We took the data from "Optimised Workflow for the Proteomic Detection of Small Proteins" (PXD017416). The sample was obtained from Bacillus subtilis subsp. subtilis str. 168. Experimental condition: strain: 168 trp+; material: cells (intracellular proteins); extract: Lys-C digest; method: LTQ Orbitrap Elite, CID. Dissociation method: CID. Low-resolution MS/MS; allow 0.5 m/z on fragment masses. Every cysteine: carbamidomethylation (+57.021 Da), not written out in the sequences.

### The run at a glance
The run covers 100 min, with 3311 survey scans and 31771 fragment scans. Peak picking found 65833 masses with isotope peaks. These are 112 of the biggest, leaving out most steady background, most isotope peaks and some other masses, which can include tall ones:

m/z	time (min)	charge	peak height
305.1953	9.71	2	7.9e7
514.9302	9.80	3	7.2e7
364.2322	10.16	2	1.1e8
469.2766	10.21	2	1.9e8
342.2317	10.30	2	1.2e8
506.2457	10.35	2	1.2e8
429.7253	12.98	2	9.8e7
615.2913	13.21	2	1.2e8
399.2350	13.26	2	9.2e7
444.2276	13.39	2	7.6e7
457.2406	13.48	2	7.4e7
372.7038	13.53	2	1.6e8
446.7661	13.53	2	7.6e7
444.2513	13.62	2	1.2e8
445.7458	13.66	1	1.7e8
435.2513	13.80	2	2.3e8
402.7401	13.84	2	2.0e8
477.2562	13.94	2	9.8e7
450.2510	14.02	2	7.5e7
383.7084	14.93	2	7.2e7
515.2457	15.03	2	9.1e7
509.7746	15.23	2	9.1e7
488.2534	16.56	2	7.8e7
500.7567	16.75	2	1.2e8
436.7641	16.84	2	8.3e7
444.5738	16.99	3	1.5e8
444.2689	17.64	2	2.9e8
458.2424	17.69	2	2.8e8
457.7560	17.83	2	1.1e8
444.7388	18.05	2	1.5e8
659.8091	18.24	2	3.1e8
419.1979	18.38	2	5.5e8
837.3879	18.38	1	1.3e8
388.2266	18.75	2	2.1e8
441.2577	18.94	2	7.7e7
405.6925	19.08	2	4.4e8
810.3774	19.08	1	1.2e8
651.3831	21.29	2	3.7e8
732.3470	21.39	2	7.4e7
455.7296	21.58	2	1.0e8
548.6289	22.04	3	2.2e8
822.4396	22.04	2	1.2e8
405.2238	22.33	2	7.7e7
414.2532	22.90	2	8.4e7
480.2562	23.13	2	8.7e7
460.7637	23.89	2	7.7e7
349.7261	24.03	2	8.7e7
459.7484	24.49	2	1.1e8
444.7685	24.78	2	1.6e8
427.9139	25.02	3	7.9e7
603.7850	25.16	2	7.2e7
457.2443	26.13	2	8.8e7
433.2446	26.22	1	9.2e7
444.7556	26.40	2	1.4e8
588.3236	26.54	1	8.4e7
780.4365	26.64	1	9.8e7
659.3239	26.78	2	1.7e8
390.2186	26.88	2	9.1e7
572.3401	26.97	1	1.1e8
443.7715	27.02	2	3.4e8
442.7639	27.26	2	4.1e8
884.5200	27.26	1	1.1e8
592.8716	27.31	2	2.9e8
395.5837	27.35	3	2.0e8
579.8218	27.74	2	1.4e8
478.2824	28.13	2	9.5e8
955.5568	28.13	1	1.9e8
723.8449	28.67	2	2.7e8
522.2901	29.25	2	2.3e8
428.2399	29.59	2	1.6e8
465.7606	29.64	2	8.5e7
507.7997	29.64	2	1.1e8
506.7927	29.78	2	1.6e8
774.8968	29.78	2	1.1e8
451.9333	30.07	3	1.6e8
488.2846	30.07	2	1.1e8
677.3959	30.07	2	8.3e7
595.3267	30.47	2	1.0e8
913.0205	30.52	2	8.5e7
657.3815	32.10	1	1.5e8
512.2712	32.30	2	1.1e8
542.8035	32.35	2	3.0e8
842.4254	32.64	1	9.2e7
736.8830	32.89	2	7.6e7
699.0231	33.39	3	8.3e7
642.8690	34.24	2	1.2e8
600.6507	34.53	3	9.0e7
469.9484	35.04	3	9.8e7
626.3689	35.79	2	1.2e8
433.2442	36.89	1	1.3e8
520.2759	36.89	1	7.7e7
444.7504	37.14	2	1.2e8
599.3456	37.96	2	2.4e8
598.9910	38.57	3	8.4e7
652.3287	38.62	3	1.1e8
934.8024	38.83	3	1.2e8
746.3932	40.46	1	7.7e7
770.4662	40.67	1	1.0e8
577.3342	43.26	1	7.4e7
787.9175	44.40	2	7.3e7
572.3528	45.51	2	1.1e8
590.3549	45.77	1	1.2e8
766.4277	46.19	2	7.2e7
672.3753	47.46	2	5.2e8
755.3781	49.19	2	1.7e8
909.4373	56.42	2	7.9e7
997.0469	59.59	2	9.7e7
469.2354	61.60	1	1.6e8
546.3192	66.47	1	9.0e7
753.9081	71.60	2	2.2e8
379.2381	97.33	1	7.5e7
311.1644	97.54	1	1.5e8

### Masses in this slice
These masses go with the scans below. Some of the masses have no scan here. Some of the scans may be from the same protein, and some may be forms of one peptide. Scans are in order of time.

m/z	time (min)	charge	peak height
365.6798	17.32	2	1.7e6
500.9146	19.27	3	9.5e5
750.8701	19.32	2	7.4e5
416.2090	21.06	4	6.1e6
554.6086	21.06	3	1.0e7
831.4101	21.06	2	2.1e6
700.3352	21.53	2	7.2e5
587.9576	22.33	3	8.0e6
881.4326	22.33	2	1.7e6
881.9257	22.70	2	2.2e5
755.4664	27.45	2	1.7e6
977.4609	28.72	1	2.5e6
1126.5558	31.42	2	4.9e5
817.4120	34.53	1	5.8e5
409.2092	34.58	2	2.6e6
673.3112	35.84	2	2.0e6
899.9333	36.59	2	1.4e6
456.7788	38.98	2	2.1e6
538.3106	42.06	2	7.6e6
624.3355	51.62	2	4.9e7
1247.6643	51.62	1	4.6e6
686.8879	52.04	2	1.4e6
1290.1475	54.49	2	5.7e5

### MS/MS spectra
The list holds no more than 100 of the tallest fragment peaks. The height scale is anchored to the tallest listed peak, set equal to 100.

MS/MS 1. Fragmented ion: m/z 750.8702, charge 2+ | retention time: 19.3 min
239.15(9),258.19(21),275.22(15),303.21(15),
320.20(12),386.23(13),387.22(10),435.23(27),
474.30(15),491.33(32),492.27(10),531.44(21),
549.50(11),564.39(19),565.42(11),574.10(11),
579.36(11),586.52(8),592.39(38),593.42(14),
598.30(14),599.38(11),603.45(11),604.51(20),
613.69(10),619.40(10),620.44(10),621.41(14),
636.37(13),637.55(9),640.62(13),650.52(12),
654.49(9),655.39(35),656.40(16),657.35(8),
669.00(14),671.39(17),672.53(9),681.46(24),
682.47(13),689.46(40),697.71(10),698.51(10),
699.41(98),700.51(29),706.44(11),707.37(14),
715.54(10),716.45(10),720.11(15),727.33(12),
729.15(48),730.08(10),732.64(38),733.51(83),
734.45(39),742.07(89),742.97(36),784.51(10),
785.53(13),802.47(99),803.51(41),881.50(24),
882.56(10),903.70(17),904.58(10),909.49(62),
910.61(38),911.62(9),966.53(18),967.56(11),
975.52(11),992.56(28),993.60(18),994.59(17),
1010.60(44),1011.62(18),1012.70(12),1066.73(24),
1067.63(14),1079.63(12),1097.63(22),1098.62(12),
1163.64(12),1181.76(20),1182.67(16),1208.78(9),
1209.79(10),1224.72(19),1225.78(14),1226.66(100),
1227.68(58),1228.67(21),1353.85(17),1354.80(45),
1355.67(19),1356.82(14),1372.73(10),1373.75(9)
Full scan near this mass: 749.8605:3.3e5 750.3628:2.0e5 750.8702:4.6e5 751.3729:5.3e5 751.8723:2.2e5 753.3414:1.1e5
Candidates:
* YRDYTPLTSEQK (99%)
From: Flagellar hook-associated protein 2 (fliD, P39738)
Fragment annotation: {"b10": 1226.66, "y7": 802.47, "b5": 699.41, "p-H2O^2+": 742.07, "b7": 909.49, "b10 isotope": 1227.68, "b11": 1354.80, "b8": 1010.60, "y7 isotope": 803.51, "y5": 592.39, "b7 isotope": 910.61, "y4": 491.33, "b5 isotope": 700.51, "b8-H2O": 992.56, "b3": 435.23, "b5-H2O": 681.46, "y9": 1066.73, "b9": 1097.63, "y2-NH3": 258.19, "y10": 1181.76, "b11 isotope": 1355.67, "b8 isotope": 1011.62, "y8": 903.70, "a5": 671.39, "y10 isotope": 1182.67, "y2": 275.22, "y4-NH3": 474.30, "b2-NH3": 303.21, "y5 isotope": 593.42, "y9 isotope": 1067.63, "b4": 598.30, "b5-H2O isotope": 682.47, "y7-NH3": 785.53, "b9 isotope": 1098.62, "y10-H2O": 1163.64, "b9-H2O": 1079.63, "b2": 320.20, "y7-H2O": 784.51, "y8 isotope": 904.58, "y4 isotope": 492.27}

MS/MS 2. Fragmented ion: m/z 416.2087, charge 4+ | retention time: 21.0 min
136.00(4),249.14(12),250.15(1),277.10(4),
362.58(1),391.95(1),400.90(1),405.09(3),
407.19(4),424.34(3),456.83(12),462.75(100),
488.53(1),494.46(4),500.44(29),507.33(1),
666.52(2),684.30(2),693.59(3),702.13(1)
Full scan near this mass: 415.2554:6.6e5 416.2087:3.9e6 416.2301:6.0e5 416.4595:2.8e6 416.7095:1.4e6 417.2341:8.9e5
Candidates:
* YLN[+0.9840]GERVDHDTTIK (85%)
* something unlisted (15%)
From: Serine-protein kinase RsbW (rsbW, P17904)
Fragment annotation: {"y12^3+": 462.75, "y13^3+": 500.44, "a2": 249.14, "b2": 277.10, "y12^2+": 693.59, "y11^3+": 424.34}

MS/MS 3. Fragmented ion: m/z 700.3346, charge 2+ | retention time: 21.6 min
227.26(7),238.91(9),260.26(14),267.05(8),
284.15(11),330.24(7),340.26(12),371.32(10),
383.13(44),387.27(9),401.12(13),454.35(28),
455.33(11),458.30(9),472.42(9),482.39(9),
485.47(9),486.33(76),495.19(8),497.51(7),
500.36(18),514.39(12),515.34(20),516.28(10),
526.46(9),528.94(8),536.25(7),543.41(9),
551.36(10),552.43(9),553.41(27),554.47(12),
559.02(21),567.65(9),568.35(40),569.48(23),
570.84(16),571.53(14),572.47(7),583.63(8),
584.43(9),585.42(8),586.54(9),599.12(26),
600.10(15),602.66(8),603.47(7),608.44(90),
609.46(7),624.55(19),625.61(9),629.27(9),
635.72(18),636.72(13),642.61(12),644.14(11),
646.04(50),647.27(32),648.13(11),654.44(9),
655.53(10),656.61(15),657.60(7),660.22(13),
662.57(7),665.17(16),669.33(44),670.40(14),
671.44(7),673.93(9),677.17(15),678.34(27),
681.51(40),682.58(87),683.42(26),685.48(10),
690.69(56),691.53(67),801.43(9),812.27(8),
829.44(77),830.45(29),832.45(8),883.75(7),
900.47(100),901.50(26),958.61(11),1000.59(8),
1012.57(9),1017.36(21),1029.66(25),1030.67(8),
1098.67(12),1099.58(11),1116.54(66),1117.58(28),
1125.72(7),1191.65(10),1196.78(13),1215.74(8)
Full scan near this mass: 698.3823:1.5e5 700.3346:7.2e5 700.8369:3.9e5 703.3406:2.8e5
Candidates:
* IAVSEACTNAVQH (99%)
From: Serine-protein kinase RsbW (rsbW, P17904)
Fragment annotation: {"y8": 900.47, "y11^2+": 608.44, "y7": 829.44, "p-H2O^2+": 691.53, "y10": 1116.54, "y3": 383.13, "y6": 669.33, "y5": 568.35, "y7 isotope": 830.45, "y10 isotope": 1117.58, "y4": 454.35, "b6-H2O": 553.41, "y8 isotope": 901.50, "y9": 1029.66, "b10": 1017.36, "y10^2+": 559.02, "y9^2+": 515.34, "b5": 500.36, "b6": 571.53, "y6 isotope": 670.40, "b11-H2O or y10-H2O": 1098.67, "b6-H2O isotope": 554.47, "y2 or b3": 284.15, "y4 isotope": 455.33, "y12^2+": 644.14, "b4": 371.32, "y5-NH3": 551.36, "a5": 472.42, "b5-H2O": 482.39, "y9 isotope": 1030.67, "b8": 832.45, "b10-NH3": 1000.59, "y11": 1215.74}

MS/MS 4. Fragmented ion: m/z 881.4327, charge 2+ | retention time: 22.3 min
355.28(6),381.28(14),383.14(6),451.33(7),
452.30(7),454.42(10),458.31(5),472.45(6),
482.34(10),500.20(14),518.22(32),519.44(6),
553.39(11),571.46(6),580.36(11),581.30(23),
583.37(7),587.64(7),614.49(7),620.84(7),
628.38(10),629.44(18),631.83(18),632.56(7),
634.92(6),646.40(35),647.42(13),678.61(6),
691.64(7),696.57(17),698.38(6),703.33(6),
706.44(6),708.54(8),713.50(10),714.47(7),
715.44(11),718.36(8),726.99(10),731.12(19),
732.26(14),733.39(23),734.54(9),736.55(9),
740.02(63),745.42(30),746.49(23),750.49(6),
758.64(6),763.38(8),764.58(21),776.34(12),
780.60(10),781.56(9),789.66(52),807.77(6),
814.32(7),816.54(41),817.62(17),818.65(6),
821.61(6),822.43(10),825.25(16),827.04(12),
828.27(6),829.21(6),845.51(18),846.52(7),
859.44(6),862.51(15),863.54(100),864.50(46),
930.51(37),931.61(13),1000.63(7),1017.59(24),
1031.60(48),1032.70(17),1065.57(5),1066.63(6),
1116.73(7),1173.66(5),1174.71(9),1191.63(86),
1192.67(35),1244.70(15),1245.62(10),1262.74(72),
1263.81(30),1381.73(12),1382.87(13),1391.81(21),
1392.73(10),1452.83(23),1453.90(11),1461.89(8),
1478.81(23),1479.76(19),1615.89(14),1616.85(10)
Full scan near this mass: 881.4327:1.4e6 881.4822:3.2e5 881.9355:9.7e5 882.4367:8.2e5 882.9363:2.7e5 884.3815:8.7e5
Against scan 3, the neutral mass is about 362.20 Da heavier. Recurring here: that scan's b5, b6 and b10. Shifted by that mass: scan 3's y3 to 745.42 (y6 here), y4 to 816.54 (y7 here), y5 to 930.51 (y8 here), y6 to 1031.60 (y9 here), y7 to 1191.63 (y10 here).
Candidates:
* IAVSEACTNAVQHAYK (99%)
From: Serine-protein kinase RsbW (rsbW, P17904)
Fragment annotation: {"y10": 1191.63, "y11": 1262.74, "y13^2+": 740.02, "y14^2+": 789.66, "y9": 1031.60, "y7": 816.54, "y8": 930.51, "y10 isotope": 1192.67, "y5": 646.40, "y4": 518.22, "y11 isotope": 1263.81, "y6": 745.42, "b10": 1017.59, "b14": 1452.83, "y13": 1478.81, "y12": 1391.81, "y13-H2O^2+ or b7": 731.12, "y13 isotope": 1479.76, "y5-NH3": 629.44, "y11^2+": 631.83, "y7 isotope": 817.62, "y12^2+": 696.57, "y9 isotope": 1032.70, "y15^2+": 825.25, "b12": 1244.70, "y3": 381.28, "b5": 500.20, "b15": 1615.89, "y5 isotope": 647.42, "y8 isotope": 931.61, "b13": 1381.73, "b14 isotope": 1453.90, "b6-H2O": 553.39, "y5-H2O": 628.38, "b14^2+": 726.99, "y12 isotope": 1392.73, "b5-H2O": 482.34, "b7-H2O": 713.50, "b12 isotope": 1245.62, "b15 isotope": 1616.85, "b10-NH3": 1000.63, "b8-H2O": 814.32, "b11": 1116.73, "a7": 703.33, "b6": 571.46, "a5": 472.45, "y10-H2O": 1173.66}

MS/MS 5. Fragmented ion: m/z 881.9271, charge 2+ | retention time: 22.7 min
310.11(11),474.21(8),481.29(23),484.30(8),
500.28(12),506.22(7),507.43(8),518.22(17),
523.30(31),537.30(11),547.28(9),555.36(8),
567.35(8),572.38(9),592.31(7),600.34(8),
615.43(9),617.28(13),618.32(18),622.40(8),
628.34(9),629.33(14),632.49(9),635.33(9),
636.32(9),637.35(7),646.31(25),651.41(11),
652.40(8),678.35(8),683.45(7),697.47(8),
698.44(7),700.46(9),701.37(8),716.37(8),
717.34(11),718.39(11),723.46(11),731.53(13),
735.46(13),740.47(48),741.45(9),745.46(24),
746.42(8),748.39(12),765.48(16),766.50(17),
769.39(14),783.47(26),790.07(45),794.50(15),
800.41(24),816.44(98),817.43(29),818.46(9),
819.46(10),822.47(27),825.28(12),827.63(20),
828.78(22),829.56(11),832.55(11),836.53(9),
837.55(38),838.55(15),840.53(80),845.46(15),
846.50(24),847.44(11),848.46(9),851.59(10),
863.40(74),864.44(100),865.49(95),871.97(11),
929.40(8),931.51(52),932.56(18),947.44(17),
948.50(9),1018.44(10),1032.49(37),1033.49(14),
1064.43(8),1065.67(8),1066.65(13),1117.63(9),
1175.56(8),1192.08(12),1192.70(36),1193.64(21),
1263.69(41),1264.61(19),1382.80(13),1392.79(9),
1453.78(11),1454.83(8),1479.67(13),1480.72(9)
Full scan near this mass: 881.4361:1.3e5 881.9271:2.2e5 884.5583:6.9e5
Relative to scan 4, this peptide measures about 0.99 Da heavier. The peaks in common include scan 4's b5, y4, y5, y6, y7, y13^2+ and y14^2+.
Candidates:
* IAVSEACTN[+0.9840]AVQHAYK (99%)
From: Serine-protein kinase RsbW (rsbW, P17904)
Fragment annotation: {"y7": 816.44, "y8": 931.51, "y13^2+": 740.47, "y14^2+": 790.07, "y11": 1263.69, "y9": 1032.49, "y10": 1192.70, "y7 isotope": 817.43, "y5": 646.31, "y6": 745.46, "y10 isotope": 1193.64, "y11 isotope": 1264.61, "y8 isotope": 932.56, "y4": 518.22, "b9": 947.44, "y5-NH3": 629.33, "y9 isotope": 1033.49, "y13": 1479.67, "b7": 731.53, "b13": 1382.80, "b5": 500.28, "y2": 310.11, "b8": 832.55, "b14": 1453.78, "b10": 1018.44, "y11^2+": 632.49, "y12": 1392.79, "b9 isotope": 948.50, "b11": 1117.63, "y5-H2O": 628.34, "y13 isotope": 1480.72, "y10-NH3": 1175.56, "y6 isotope": 746.42, "b14 isotope": 1454.83, "b9-H2O": 929.40}

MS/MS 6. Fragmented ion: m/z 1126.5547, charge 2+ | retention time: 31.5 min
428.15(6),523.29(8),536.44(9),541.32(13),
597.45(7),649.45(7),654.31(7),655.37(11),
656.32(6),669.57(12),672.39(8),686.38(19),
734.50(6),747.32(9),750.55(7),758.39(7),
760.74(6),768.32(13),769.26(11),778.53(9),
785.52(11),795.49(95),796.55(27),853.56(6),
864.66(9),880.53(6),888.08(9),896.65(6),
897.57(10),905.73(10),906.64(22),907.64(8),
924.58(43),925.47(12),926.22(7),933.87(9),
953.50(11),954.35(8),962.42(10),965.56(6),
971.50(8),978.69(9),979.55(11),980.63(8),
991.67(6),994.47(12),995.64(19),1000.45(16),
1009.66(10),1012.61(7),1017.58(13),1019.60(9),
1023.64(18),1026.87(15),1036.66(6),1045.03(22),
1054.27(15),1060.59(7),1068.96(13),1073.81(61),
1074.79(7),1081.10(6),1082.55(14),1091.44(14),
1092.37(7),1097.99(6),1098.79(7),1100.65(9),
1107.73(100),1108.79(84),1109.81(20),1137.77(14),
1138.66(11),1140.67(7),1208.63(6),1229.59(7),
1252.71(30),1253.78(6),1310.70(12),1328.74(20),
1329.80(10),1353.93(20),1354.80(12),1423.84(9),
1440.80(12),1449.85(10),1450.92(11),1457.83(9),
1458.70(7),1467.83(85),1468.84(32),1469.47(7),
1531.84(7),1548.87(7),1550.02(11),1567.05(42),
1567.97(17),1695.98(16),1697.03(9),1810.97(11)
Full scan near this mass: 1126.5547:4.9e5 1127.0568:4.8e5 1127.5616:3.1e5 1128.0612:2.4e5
Candidates:
* AEELNEVNTDNVEPTTHVLK (99%)
From: Glutamyl-tRNA(Gln) amidotransferase subunit C (gatC, O06492)
Fragment annotation: {"y7": 795.49, "y13": 1467.83, "y8": 924.58, "y14": 1567.05, "y13 isotope": 1468.84, "y11": 1252.71, "y7 isotope": 796.55, "y8-H2O": 906.64, "b12": 1328.74, "y12": 1353.93, "b6": 686.38, "y9": 1023.64, "y14 isotope": 1567.97, "y15": 1695.98, "b9": 1000.45, "y18^2+": 1026.87, "y19^2+": 1091.44, "y10": 1137.77, "b7-NH3": 768.32, "b13-NH3": 1440.80, "y12 isotope": 1354.80, "b12-H2O": 1310.70, "y8 isotope": 925.47, "b7": 785.52, "y10 isotope": 1138.66, "y16^2+": 905.73, "y17^2+": 962.42, "y13-H2O": 1449.85, "b12 isotope": 1329.80, "y7-NH3": 778.53, "y15 isotope": 1697.03, "b13": 1457.83, "y5": 597.45, "b11": 1229.59, "b13 isotope": 1458.70, "y14-H2O": 1548.87, "y11 isotope": 1253.78, "y13^2+": 734.50}

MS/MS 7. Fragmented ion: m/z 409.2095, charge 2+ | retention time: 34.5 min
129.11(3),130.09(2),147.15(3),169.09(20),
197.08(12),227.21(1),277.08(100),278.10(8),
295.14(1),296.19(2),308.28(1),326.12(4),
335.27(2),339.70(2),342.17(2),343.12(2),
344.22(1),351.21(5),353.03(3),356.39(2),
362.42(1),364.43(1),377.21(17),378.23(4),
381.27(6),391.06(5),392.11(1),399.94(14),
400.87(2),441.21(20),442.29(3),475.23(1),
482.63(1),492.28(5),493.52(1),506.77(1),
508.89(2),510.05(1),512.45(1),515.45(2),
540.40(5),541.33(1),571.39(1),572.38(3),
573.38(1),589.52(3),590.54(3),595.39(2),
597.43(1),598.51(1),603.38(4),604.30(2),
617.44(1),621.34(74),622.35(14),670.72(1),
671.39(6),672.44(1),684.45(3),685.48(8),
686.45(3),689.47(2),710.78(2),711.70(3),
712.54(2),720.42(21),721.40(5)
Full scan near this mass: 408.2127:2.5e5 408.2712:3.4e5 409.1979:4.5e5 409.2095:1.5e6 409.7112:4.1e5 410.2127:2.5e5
Candidates:
* PVEDVMK (99%)
From: Glutamyl-tRNA(Gln) amidotransferase subunit C (gatC, O06492)
Fragment annotation: {"y5": 621.34, "y6": 720.42, "b4": 441.21, "a2": 169.09, "y3": 377.21, "y5 isotope": 622.35, "b2": 197.08, "b6": 671.39, "y6 isotope": 721.40, "b5": 540.40, "y4": 492.28, "y3 isotope": 378.23, "b3": 326.12, "y5-H2O": 603.38, "y1": 147.15, "b4 isotope": 442.29, "y1-H2O": 129.11, "b6 isotope": 672.44, "b5 isotope": 541.33}

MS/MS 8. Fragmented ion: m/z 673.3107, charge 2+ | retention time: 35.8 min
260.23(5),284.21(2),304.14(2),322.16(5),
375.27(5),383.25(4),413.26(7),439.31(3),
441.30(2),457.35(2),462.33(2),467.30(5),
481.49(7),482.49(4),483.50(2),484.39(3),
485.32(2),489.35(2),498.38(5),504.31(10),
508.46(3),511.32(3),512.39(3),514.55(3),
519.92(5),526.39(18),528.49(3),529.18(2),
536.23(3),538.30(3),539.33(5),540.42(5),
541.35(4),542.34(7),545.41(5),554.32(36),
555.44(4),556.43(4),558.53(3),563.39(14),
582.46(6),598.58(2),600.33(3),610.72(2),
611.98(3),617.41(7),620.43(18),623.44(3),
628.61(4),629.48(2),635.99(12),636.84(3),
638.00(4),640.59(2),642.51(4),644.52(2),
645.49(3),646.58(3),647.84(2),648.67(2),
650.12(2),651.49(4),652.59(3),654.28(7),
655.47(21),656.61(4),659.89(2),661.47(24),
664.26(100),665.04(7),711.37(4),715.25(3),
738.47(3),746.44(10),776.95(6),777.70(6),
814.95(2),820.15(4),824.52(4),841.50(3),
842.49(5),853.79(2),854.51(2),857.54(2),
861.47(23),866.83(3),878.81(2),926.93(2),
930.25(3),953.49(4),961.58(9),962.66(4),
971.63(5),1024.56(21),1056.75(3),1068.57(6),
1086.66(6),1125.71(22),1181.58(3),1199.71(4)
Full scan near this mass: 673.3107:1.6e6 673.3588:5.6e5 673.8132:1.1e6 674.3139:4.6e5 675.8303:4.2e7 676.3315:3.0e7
Candidates:
* GYTYDEIEDLK (99%)
From: Serine-protein kinase RsbW (rsbW, P17904)
Fragment annotation: {"p-H2O^2+": 664.26, "y9-H2O^2+": 554.32, "y7": 861.47, "y9": 1125.71, "y8": 1024.56, "y9^2+": 563.39, "y10-H2O^2+": 635.99, "y6": 746.44, "y4": 504.31, "y5": 617.41, "b3": 322.16, "y3": 375.27, "b4-H2O": 467.30, "b7": 842.49, "y2": 260.23, "b8-H2O": 953.49, "b6-H2O": 711.37, "b10-H2O": 1181.58, "b3-H2O": 304.14, "a4": 457.35}

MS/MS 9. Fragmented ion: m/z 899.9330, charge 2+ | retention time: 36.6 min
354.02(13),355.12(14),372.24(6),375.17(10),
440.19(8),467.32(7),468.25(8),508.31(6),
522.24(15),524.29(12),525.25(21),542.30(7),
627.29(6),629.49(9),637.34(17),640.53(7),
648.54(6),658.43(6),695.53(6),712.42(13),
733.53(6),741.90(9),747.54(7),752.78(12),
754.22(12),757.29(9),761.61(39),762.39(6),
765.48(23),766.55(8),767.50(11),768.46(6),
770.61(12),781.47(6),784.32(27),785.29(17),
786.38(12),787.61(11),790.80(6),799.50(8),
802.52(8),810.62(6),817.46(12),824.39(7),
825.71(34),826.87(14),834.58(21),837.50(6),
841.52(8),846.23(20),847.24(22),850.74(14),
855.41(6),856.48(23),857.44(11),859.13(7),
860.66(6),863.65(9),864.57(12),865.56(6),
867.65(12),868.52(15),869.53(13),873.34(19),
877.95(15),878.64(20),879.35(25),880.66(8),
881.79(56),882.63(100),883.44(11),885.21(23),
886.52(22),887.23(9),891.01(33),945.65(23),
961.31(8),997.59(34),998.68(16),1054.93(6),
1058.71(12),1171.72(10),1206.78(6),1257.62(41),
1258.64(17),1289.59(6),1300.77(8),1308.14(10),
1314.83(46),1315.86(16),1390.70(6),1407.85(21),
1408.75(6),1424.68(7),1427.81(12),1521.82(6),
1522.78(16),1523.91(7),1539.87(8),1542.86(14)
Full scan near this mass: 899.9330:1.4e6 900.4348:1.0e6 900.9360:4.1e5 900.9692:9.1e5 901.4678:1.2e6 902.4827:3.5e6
Candidates:
* QQDLGPYTPSHTVDQL (99%)
From: Serine-protein kinase RsbW (rsbW, P17904)
Fragment annotation: {"y12": 1314.83, "y11": 1257.62, "b14-H2O^2+": 761.61, "y9": 997.59, "p-H2O^2+": 891.01, "b7-H2O": 784.32, "b8-NH3": 886.52, "b5-NH3": 525.25, "y11 isotope": 1258.64, "b14-NH3": 1522.78, "y12 isotope": 1315.86, "y9 isotope": 998.68, "b3-NH3": 355.12, "y14": 1542.86, "y6": 712.42, "y13": 1427.81, "b5-H2O": 524.29, "y3": 375.17, "y11^2+": 629.49, "b14": 1539.87, "b7": 802.52, "y7": 799.50, "b4-NH3": 468.25, "b5": 542.30, "b13": 1424.68, "b4-H2O": 467.32, "b14-NH3 isotope": 1523.91, "y7-H2O": 781.47, "y6-NH3": 695.53, "b14-H2O": 1521.82, "b3": 372.24, "b11-H2O": 1206.78}

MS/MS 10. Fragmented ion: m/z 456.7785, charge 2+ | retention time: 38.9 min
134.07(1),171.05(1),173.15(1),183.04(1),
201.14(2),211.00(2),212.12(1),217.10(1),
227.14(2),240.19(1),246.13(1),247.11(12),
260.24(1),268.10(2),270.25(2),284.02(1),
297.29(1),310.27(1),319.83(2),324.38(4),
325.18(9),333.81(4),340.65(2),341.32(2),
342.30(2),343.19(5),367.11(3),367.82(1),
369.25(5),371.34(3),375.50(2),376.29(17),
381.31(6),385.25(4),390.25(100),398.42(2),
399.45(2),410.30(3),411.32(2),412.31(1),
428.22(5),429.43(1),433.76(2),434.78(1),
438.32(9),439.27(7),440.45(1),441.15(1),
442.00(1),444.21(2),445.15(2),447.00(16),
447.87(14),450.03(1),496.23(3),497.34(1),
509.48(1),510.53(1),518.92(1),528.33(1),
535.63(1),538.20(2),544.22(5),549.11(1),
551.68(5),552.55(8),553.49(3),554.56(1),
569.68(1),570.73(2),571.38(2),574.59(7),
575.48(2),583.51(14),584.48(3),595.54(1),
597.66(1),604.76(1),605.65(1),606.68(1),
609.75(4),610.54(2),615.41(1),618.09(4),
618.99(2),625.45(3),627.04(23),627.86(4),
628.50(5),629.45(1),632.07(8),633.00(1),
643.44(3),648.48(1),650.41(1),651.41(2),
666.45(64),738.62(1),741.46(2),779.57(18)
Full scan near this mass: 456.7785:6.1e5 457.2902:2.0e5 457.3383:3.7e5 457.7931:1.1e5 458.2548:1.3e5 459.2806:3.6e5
Candidates:
* IRVPSILD (99%)
From: Glutamyl-tRNA(Gln) amidotransferase subunit C (gatC, O06492)
Fragment annotation: {"b7^2+": 390.25, "b6": 666.45, "b7": 779.57, "y2": 247.11, "a4": 438.32, "b3": 369.25, "y5": 544.22, "y6": 643.44}

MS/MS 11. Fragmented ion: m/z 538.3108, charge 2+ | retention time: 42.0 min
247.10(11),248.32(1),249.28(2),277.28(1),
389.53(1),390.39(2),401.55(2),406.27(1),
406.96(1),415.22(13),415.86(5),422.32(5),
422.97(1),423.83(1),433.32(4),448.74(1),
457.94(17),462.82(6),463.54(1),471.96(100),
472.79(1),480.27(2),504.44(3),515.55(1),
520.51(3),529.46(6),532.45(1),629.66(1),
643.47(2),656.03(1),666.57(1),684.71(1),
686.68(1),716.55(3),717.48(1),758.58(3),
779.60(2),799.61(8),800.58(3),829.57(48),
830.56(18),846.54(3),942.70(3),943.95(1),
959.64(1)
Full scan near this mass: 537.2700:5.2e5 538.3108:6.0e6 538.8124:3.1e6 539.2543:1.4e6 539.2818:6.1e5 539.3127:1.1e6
Relative to scan 10, the neutral mass is about 163.06 Da heavier. The peaks in common include that scan's y2 and y6. Moved by the same mass, divided by the ion's charge: that scan's b3 to 532.45 (b4 here), b6 to 829.57 (b7 here), b7 to 942.70 (b8 here), b7^2+ to 471.96 (b8^2+ here).
Candidates:
* YIRVPSILD (99%)
From: Glutamyl-tRNA(Gln) amidotransferase subunit C (gatC, O06492)
Fragment annotation: {"b8^2+": 471.96, "b7": 829.57, "b7 isotope": 830.56, "b3-H2O or b7^2+": 415.22, "y2": 247.10, "y7": 799.61, "p-H2O^2+": 529.46, "b3": 433.32, "a4": 504.44, "b6": 716.55, "b8": 942.70, "y7 isotope": 800.58, "a2": 249.28, "y6": 643.47, "b4": 532.45, "b6 isotope": 717.48}

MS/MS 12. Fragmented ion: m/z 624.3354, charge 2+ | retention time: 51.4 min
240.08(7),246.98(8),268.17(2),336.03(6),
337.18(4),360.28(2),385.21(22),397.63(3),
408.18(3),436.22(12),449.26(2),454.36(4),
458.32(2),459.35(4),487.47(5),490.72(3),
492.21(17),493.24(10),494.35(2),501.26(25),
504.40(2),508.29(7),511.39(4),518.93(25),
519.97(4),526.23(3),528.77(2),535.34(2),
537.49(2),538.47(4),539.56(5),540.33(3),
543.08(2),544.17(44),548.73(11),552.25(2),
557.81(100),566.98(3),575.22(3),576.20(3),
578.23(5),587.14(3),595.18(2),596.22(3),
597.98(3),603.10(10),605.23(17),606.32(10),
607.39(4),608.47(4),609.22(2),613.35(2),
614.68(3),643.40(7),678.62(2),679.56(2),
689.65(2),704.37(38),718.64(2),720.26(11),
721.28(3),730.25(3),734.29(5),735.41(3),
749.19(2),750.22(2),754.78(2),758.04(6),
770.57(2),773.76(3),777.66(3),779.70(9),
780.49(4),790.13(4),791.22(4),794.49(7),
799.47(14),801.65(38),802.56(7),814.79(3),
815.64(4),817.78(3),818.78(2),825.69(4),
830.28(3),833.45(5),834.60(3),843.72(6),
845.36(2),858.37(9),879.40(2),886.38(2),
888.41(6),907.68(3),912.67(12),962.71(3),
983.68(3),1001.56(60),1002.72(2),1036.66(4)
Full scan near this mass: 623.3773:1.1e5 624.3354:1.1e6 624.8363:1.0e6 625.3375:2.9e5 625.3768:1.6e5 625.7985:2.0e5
Against scan 11, the neutral mass is about 172.05 Da heavier. The peaks in common include that scan's y2, y6 and y7. Shifted by that mass: that scan's b3 to 605.23 (b5 here), b4 to 704.37 (b6 here), b6 to 888.41 (b8 here), b7 to 1001.56 (b9 here).
Candidates:
* DGYIRVPSILD (99%)
From: Glutamyl-tRNA(Gln) amidotransferase subunit C (gatC, O06492)
Fragment annotation: {"b10^2+ or y10-H2O^2+": 557.81, "b9": 1001.56, "y5": 544.17, "b6": 704.37, "b7": 801.65, "b9^2+": 501.26, "b5": 605.23, "y7": 799.47, "y8": 912.67, "y2": 246.98, "y6": 643.40, "b7 isotope": 802.56, "b8": 888.41, "b3": 336.03, "b4": 449.26, "y3": 360.28, "b9 isotope": 1002.72}

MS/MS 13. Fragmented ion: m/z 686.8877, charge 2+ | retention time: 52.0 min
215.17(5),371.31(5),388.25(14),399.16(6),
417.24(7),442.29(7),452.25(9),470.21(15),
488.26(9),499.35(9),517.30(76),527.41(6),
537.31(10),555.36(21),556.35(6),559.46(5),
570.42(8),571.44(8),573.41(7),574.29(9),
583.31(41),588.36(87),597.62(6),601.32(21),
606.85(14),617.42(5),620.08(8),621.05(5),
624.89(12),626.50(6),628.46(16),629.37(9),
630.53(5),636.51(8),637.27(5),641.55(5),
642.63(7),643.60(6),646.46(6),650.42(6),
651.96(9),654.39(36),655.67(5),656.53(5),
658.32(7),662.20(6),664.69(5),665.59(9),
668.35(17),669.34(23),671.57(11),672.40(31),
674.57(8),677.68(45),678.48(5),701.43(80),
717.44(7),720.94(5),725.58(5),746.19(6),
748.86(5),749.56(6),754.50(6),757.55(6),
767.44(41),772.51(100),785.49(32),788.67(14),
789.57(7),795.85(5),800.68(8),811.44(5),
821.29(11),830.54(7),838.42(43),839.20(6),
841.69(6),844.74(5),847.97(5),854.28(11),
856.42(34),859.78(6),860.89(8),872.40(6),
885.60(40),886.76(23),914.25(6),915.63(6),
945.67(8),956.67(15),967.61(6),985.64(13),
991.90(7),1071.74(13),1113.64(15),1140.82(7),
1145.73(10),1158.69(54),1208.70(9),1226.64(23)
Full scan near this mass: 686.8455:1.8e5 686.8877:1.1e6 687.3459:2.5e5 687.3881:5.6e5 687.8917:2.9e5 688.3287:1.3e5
Candidates:
* TLSDALALAEQLK (99%)
From: Protein DinB (dinB, Q02886)
Fragment annotation: {"y7": 772.51, "y5": 588.36, "y6": 701.43, "y4": 517.30, "y11": 1158.69, "p-H2O^2+": 677.68, "b9-H2O": 838.42, "b8-H2O": 767.44, "b6-H2O": 583.31, "y8": 885.60, "b7-H2O": 654.39, "b9": 856.42, "b8": 785.49, "b7": 672.40, "b12": 1226.64, "y8 isotope": 886.76, "b6": 601.32, "b5-H2O": 470.21, "y9": 956.67, "b11": 1113.64, "y3": 388.25, "b10": 985.64, "y10": 1071.74, "b12-H2O": 1208.70, "y4-H2O": 499.35, "b5": 488.26, "y12^2+": 636.51, "y5-H2O": 570.42, "a6": 573.41, "b4": 417.24, "b4-H2O": 399.16, "b10-H2O": 967.61, "y7-H2O": 754.50, "y3-NH3": 371.31, "b2": 215.17}

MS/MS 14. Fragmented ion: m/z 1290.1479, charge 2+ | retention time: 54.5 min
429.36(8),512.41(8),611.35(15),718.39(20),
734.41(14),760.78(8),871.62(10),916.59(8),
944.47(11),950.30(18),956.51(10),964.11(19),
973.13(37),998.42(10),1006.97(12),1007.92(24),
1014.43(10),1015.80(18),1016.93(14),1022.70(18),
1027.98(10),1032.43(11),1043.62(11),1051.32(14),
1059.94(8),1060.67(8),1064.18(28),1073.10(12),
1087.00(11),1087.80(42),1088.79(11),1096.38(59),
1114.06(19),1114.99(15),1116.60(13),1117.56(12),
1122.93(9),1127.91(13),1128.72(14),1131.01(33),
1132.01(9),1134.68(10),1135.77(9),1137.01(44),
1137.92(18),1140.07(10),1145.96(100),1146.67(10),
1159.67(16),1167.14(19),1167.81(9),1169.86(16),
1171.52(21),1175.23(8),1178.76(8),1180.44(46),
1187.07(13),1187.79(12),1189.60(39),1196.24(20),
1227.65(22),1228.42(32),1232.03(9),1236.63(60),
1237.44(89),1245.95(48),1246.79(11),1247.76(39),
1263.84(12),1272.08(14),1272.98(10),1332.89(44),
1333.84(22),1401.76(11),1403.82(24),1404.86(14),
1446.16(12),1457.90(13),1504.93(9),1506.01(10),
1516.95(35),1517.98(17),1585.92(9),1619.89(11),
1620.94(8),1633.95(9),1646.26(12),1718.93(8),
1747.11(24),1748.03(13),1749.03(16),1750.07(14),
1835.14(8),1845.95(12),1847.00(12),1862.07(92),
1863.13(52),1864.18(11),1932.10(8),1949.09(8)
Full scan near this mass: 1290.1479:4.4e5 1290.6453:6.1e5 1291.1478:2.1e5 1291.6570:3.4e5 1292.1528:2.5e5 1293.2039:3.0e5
Candidates:
* NLNSISTEITDMQDRLNTIENR selected as M+2 (25%)
* SMITALGTGIGEDFNLEKARYHR (25%)
* MSFSDFLNTIAYQLGRTEQIDK selected as M+2 (10%)
* something unlisted (40%)
Different peptides fit this precursor.
From: Flagellar hook-associated protein 2 (fliD, P39738), if the peptide is right
Fragment annotation for the leading candidate: {"b11-NH3": 1171.52, "b6-H2O": 611.35, "a9": 944.47, "y12 isotope": 1506.01, "y12": 1504.93, "b4": 429.36, "y14 or b15": 1718.93, "y16-NH3": 1932.10, "y16": 1949.09, "b16^2+": 916.59}

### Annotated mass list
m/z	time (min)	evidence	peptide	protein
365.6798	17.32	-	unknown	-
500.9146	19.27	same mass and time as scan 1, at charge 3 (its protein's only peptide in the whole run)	YRDYTPLTSEQK	fliD (rests on one peptide)
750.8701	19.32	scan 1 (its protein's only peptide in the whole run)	YRDYTPLTSEQK	fliD (rests on one peptide)
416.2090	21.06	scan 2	YLN[+0.9840]GERVDHDTTIK	rsbW
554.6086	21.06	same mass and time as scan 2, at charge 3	YLN[+0.9840]GERVDHDTTIK	rsbW
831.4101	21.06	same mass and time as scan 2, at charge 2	YLN[+0.9840]GERVDHDTTIK	rsbW
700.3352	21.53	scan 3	IAVSEACTNAVQH	rsbW
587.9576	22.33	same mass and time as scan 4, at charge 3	IAVSEACTNAVQHAYK	rsbW
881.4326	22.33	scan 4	IAVSEACTNAVQHAYK	rsbW
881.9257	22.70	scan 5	IAVSEACTN[+0.9840]AVQHAYK	rsbW
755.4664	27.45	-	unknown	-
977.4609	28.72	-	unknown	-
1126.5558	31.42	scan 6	AEELNEVNTDNVEPTTHVLK	gatC
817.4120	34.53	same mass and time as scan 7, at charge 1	PVEDVMK	gatC
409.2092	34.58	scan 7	PVEDVMK	gatC
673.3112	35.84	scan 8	GYTYDEIEDLK	rsbW
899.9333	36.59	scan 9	QQDLGPYTPSHTVDQL	rsbW
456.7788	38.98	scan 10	IRVPSILD	gatC
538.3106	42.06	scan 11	YIRVPSILD	gatC
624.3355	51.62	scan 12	DGYIRVPSILD	gatC
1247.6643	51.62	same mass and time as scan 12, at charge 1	DGYIRVPSILD	gatC
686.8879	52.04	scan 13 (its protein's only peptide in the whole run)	TLSDALALAEQLK	dinB (rests on one peptide)
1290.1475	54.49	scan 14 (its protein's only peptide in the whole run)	NLNSISTEITDMQDRLNTIENR selected as M+2 (only a guess)	fliD, if the peptide is right (rests on one peptide)

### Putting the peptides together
- Scans 2, 3, 4, 5, 8 and 9: 5 peptides of Serine-protein kinase RsbW (rsbW, P17904). These scans cover residues 34-60, 95-110 and 142-155 of its 160 residues.
- Scans 6, 7, 10, 11 and 12: 5 peptides of Glutamyl-tRNA(Gln) amidotransferase subunit C (gatC, O06492). These scans cover residues 39-58, 73-79 and 86-96 of its 96 residues.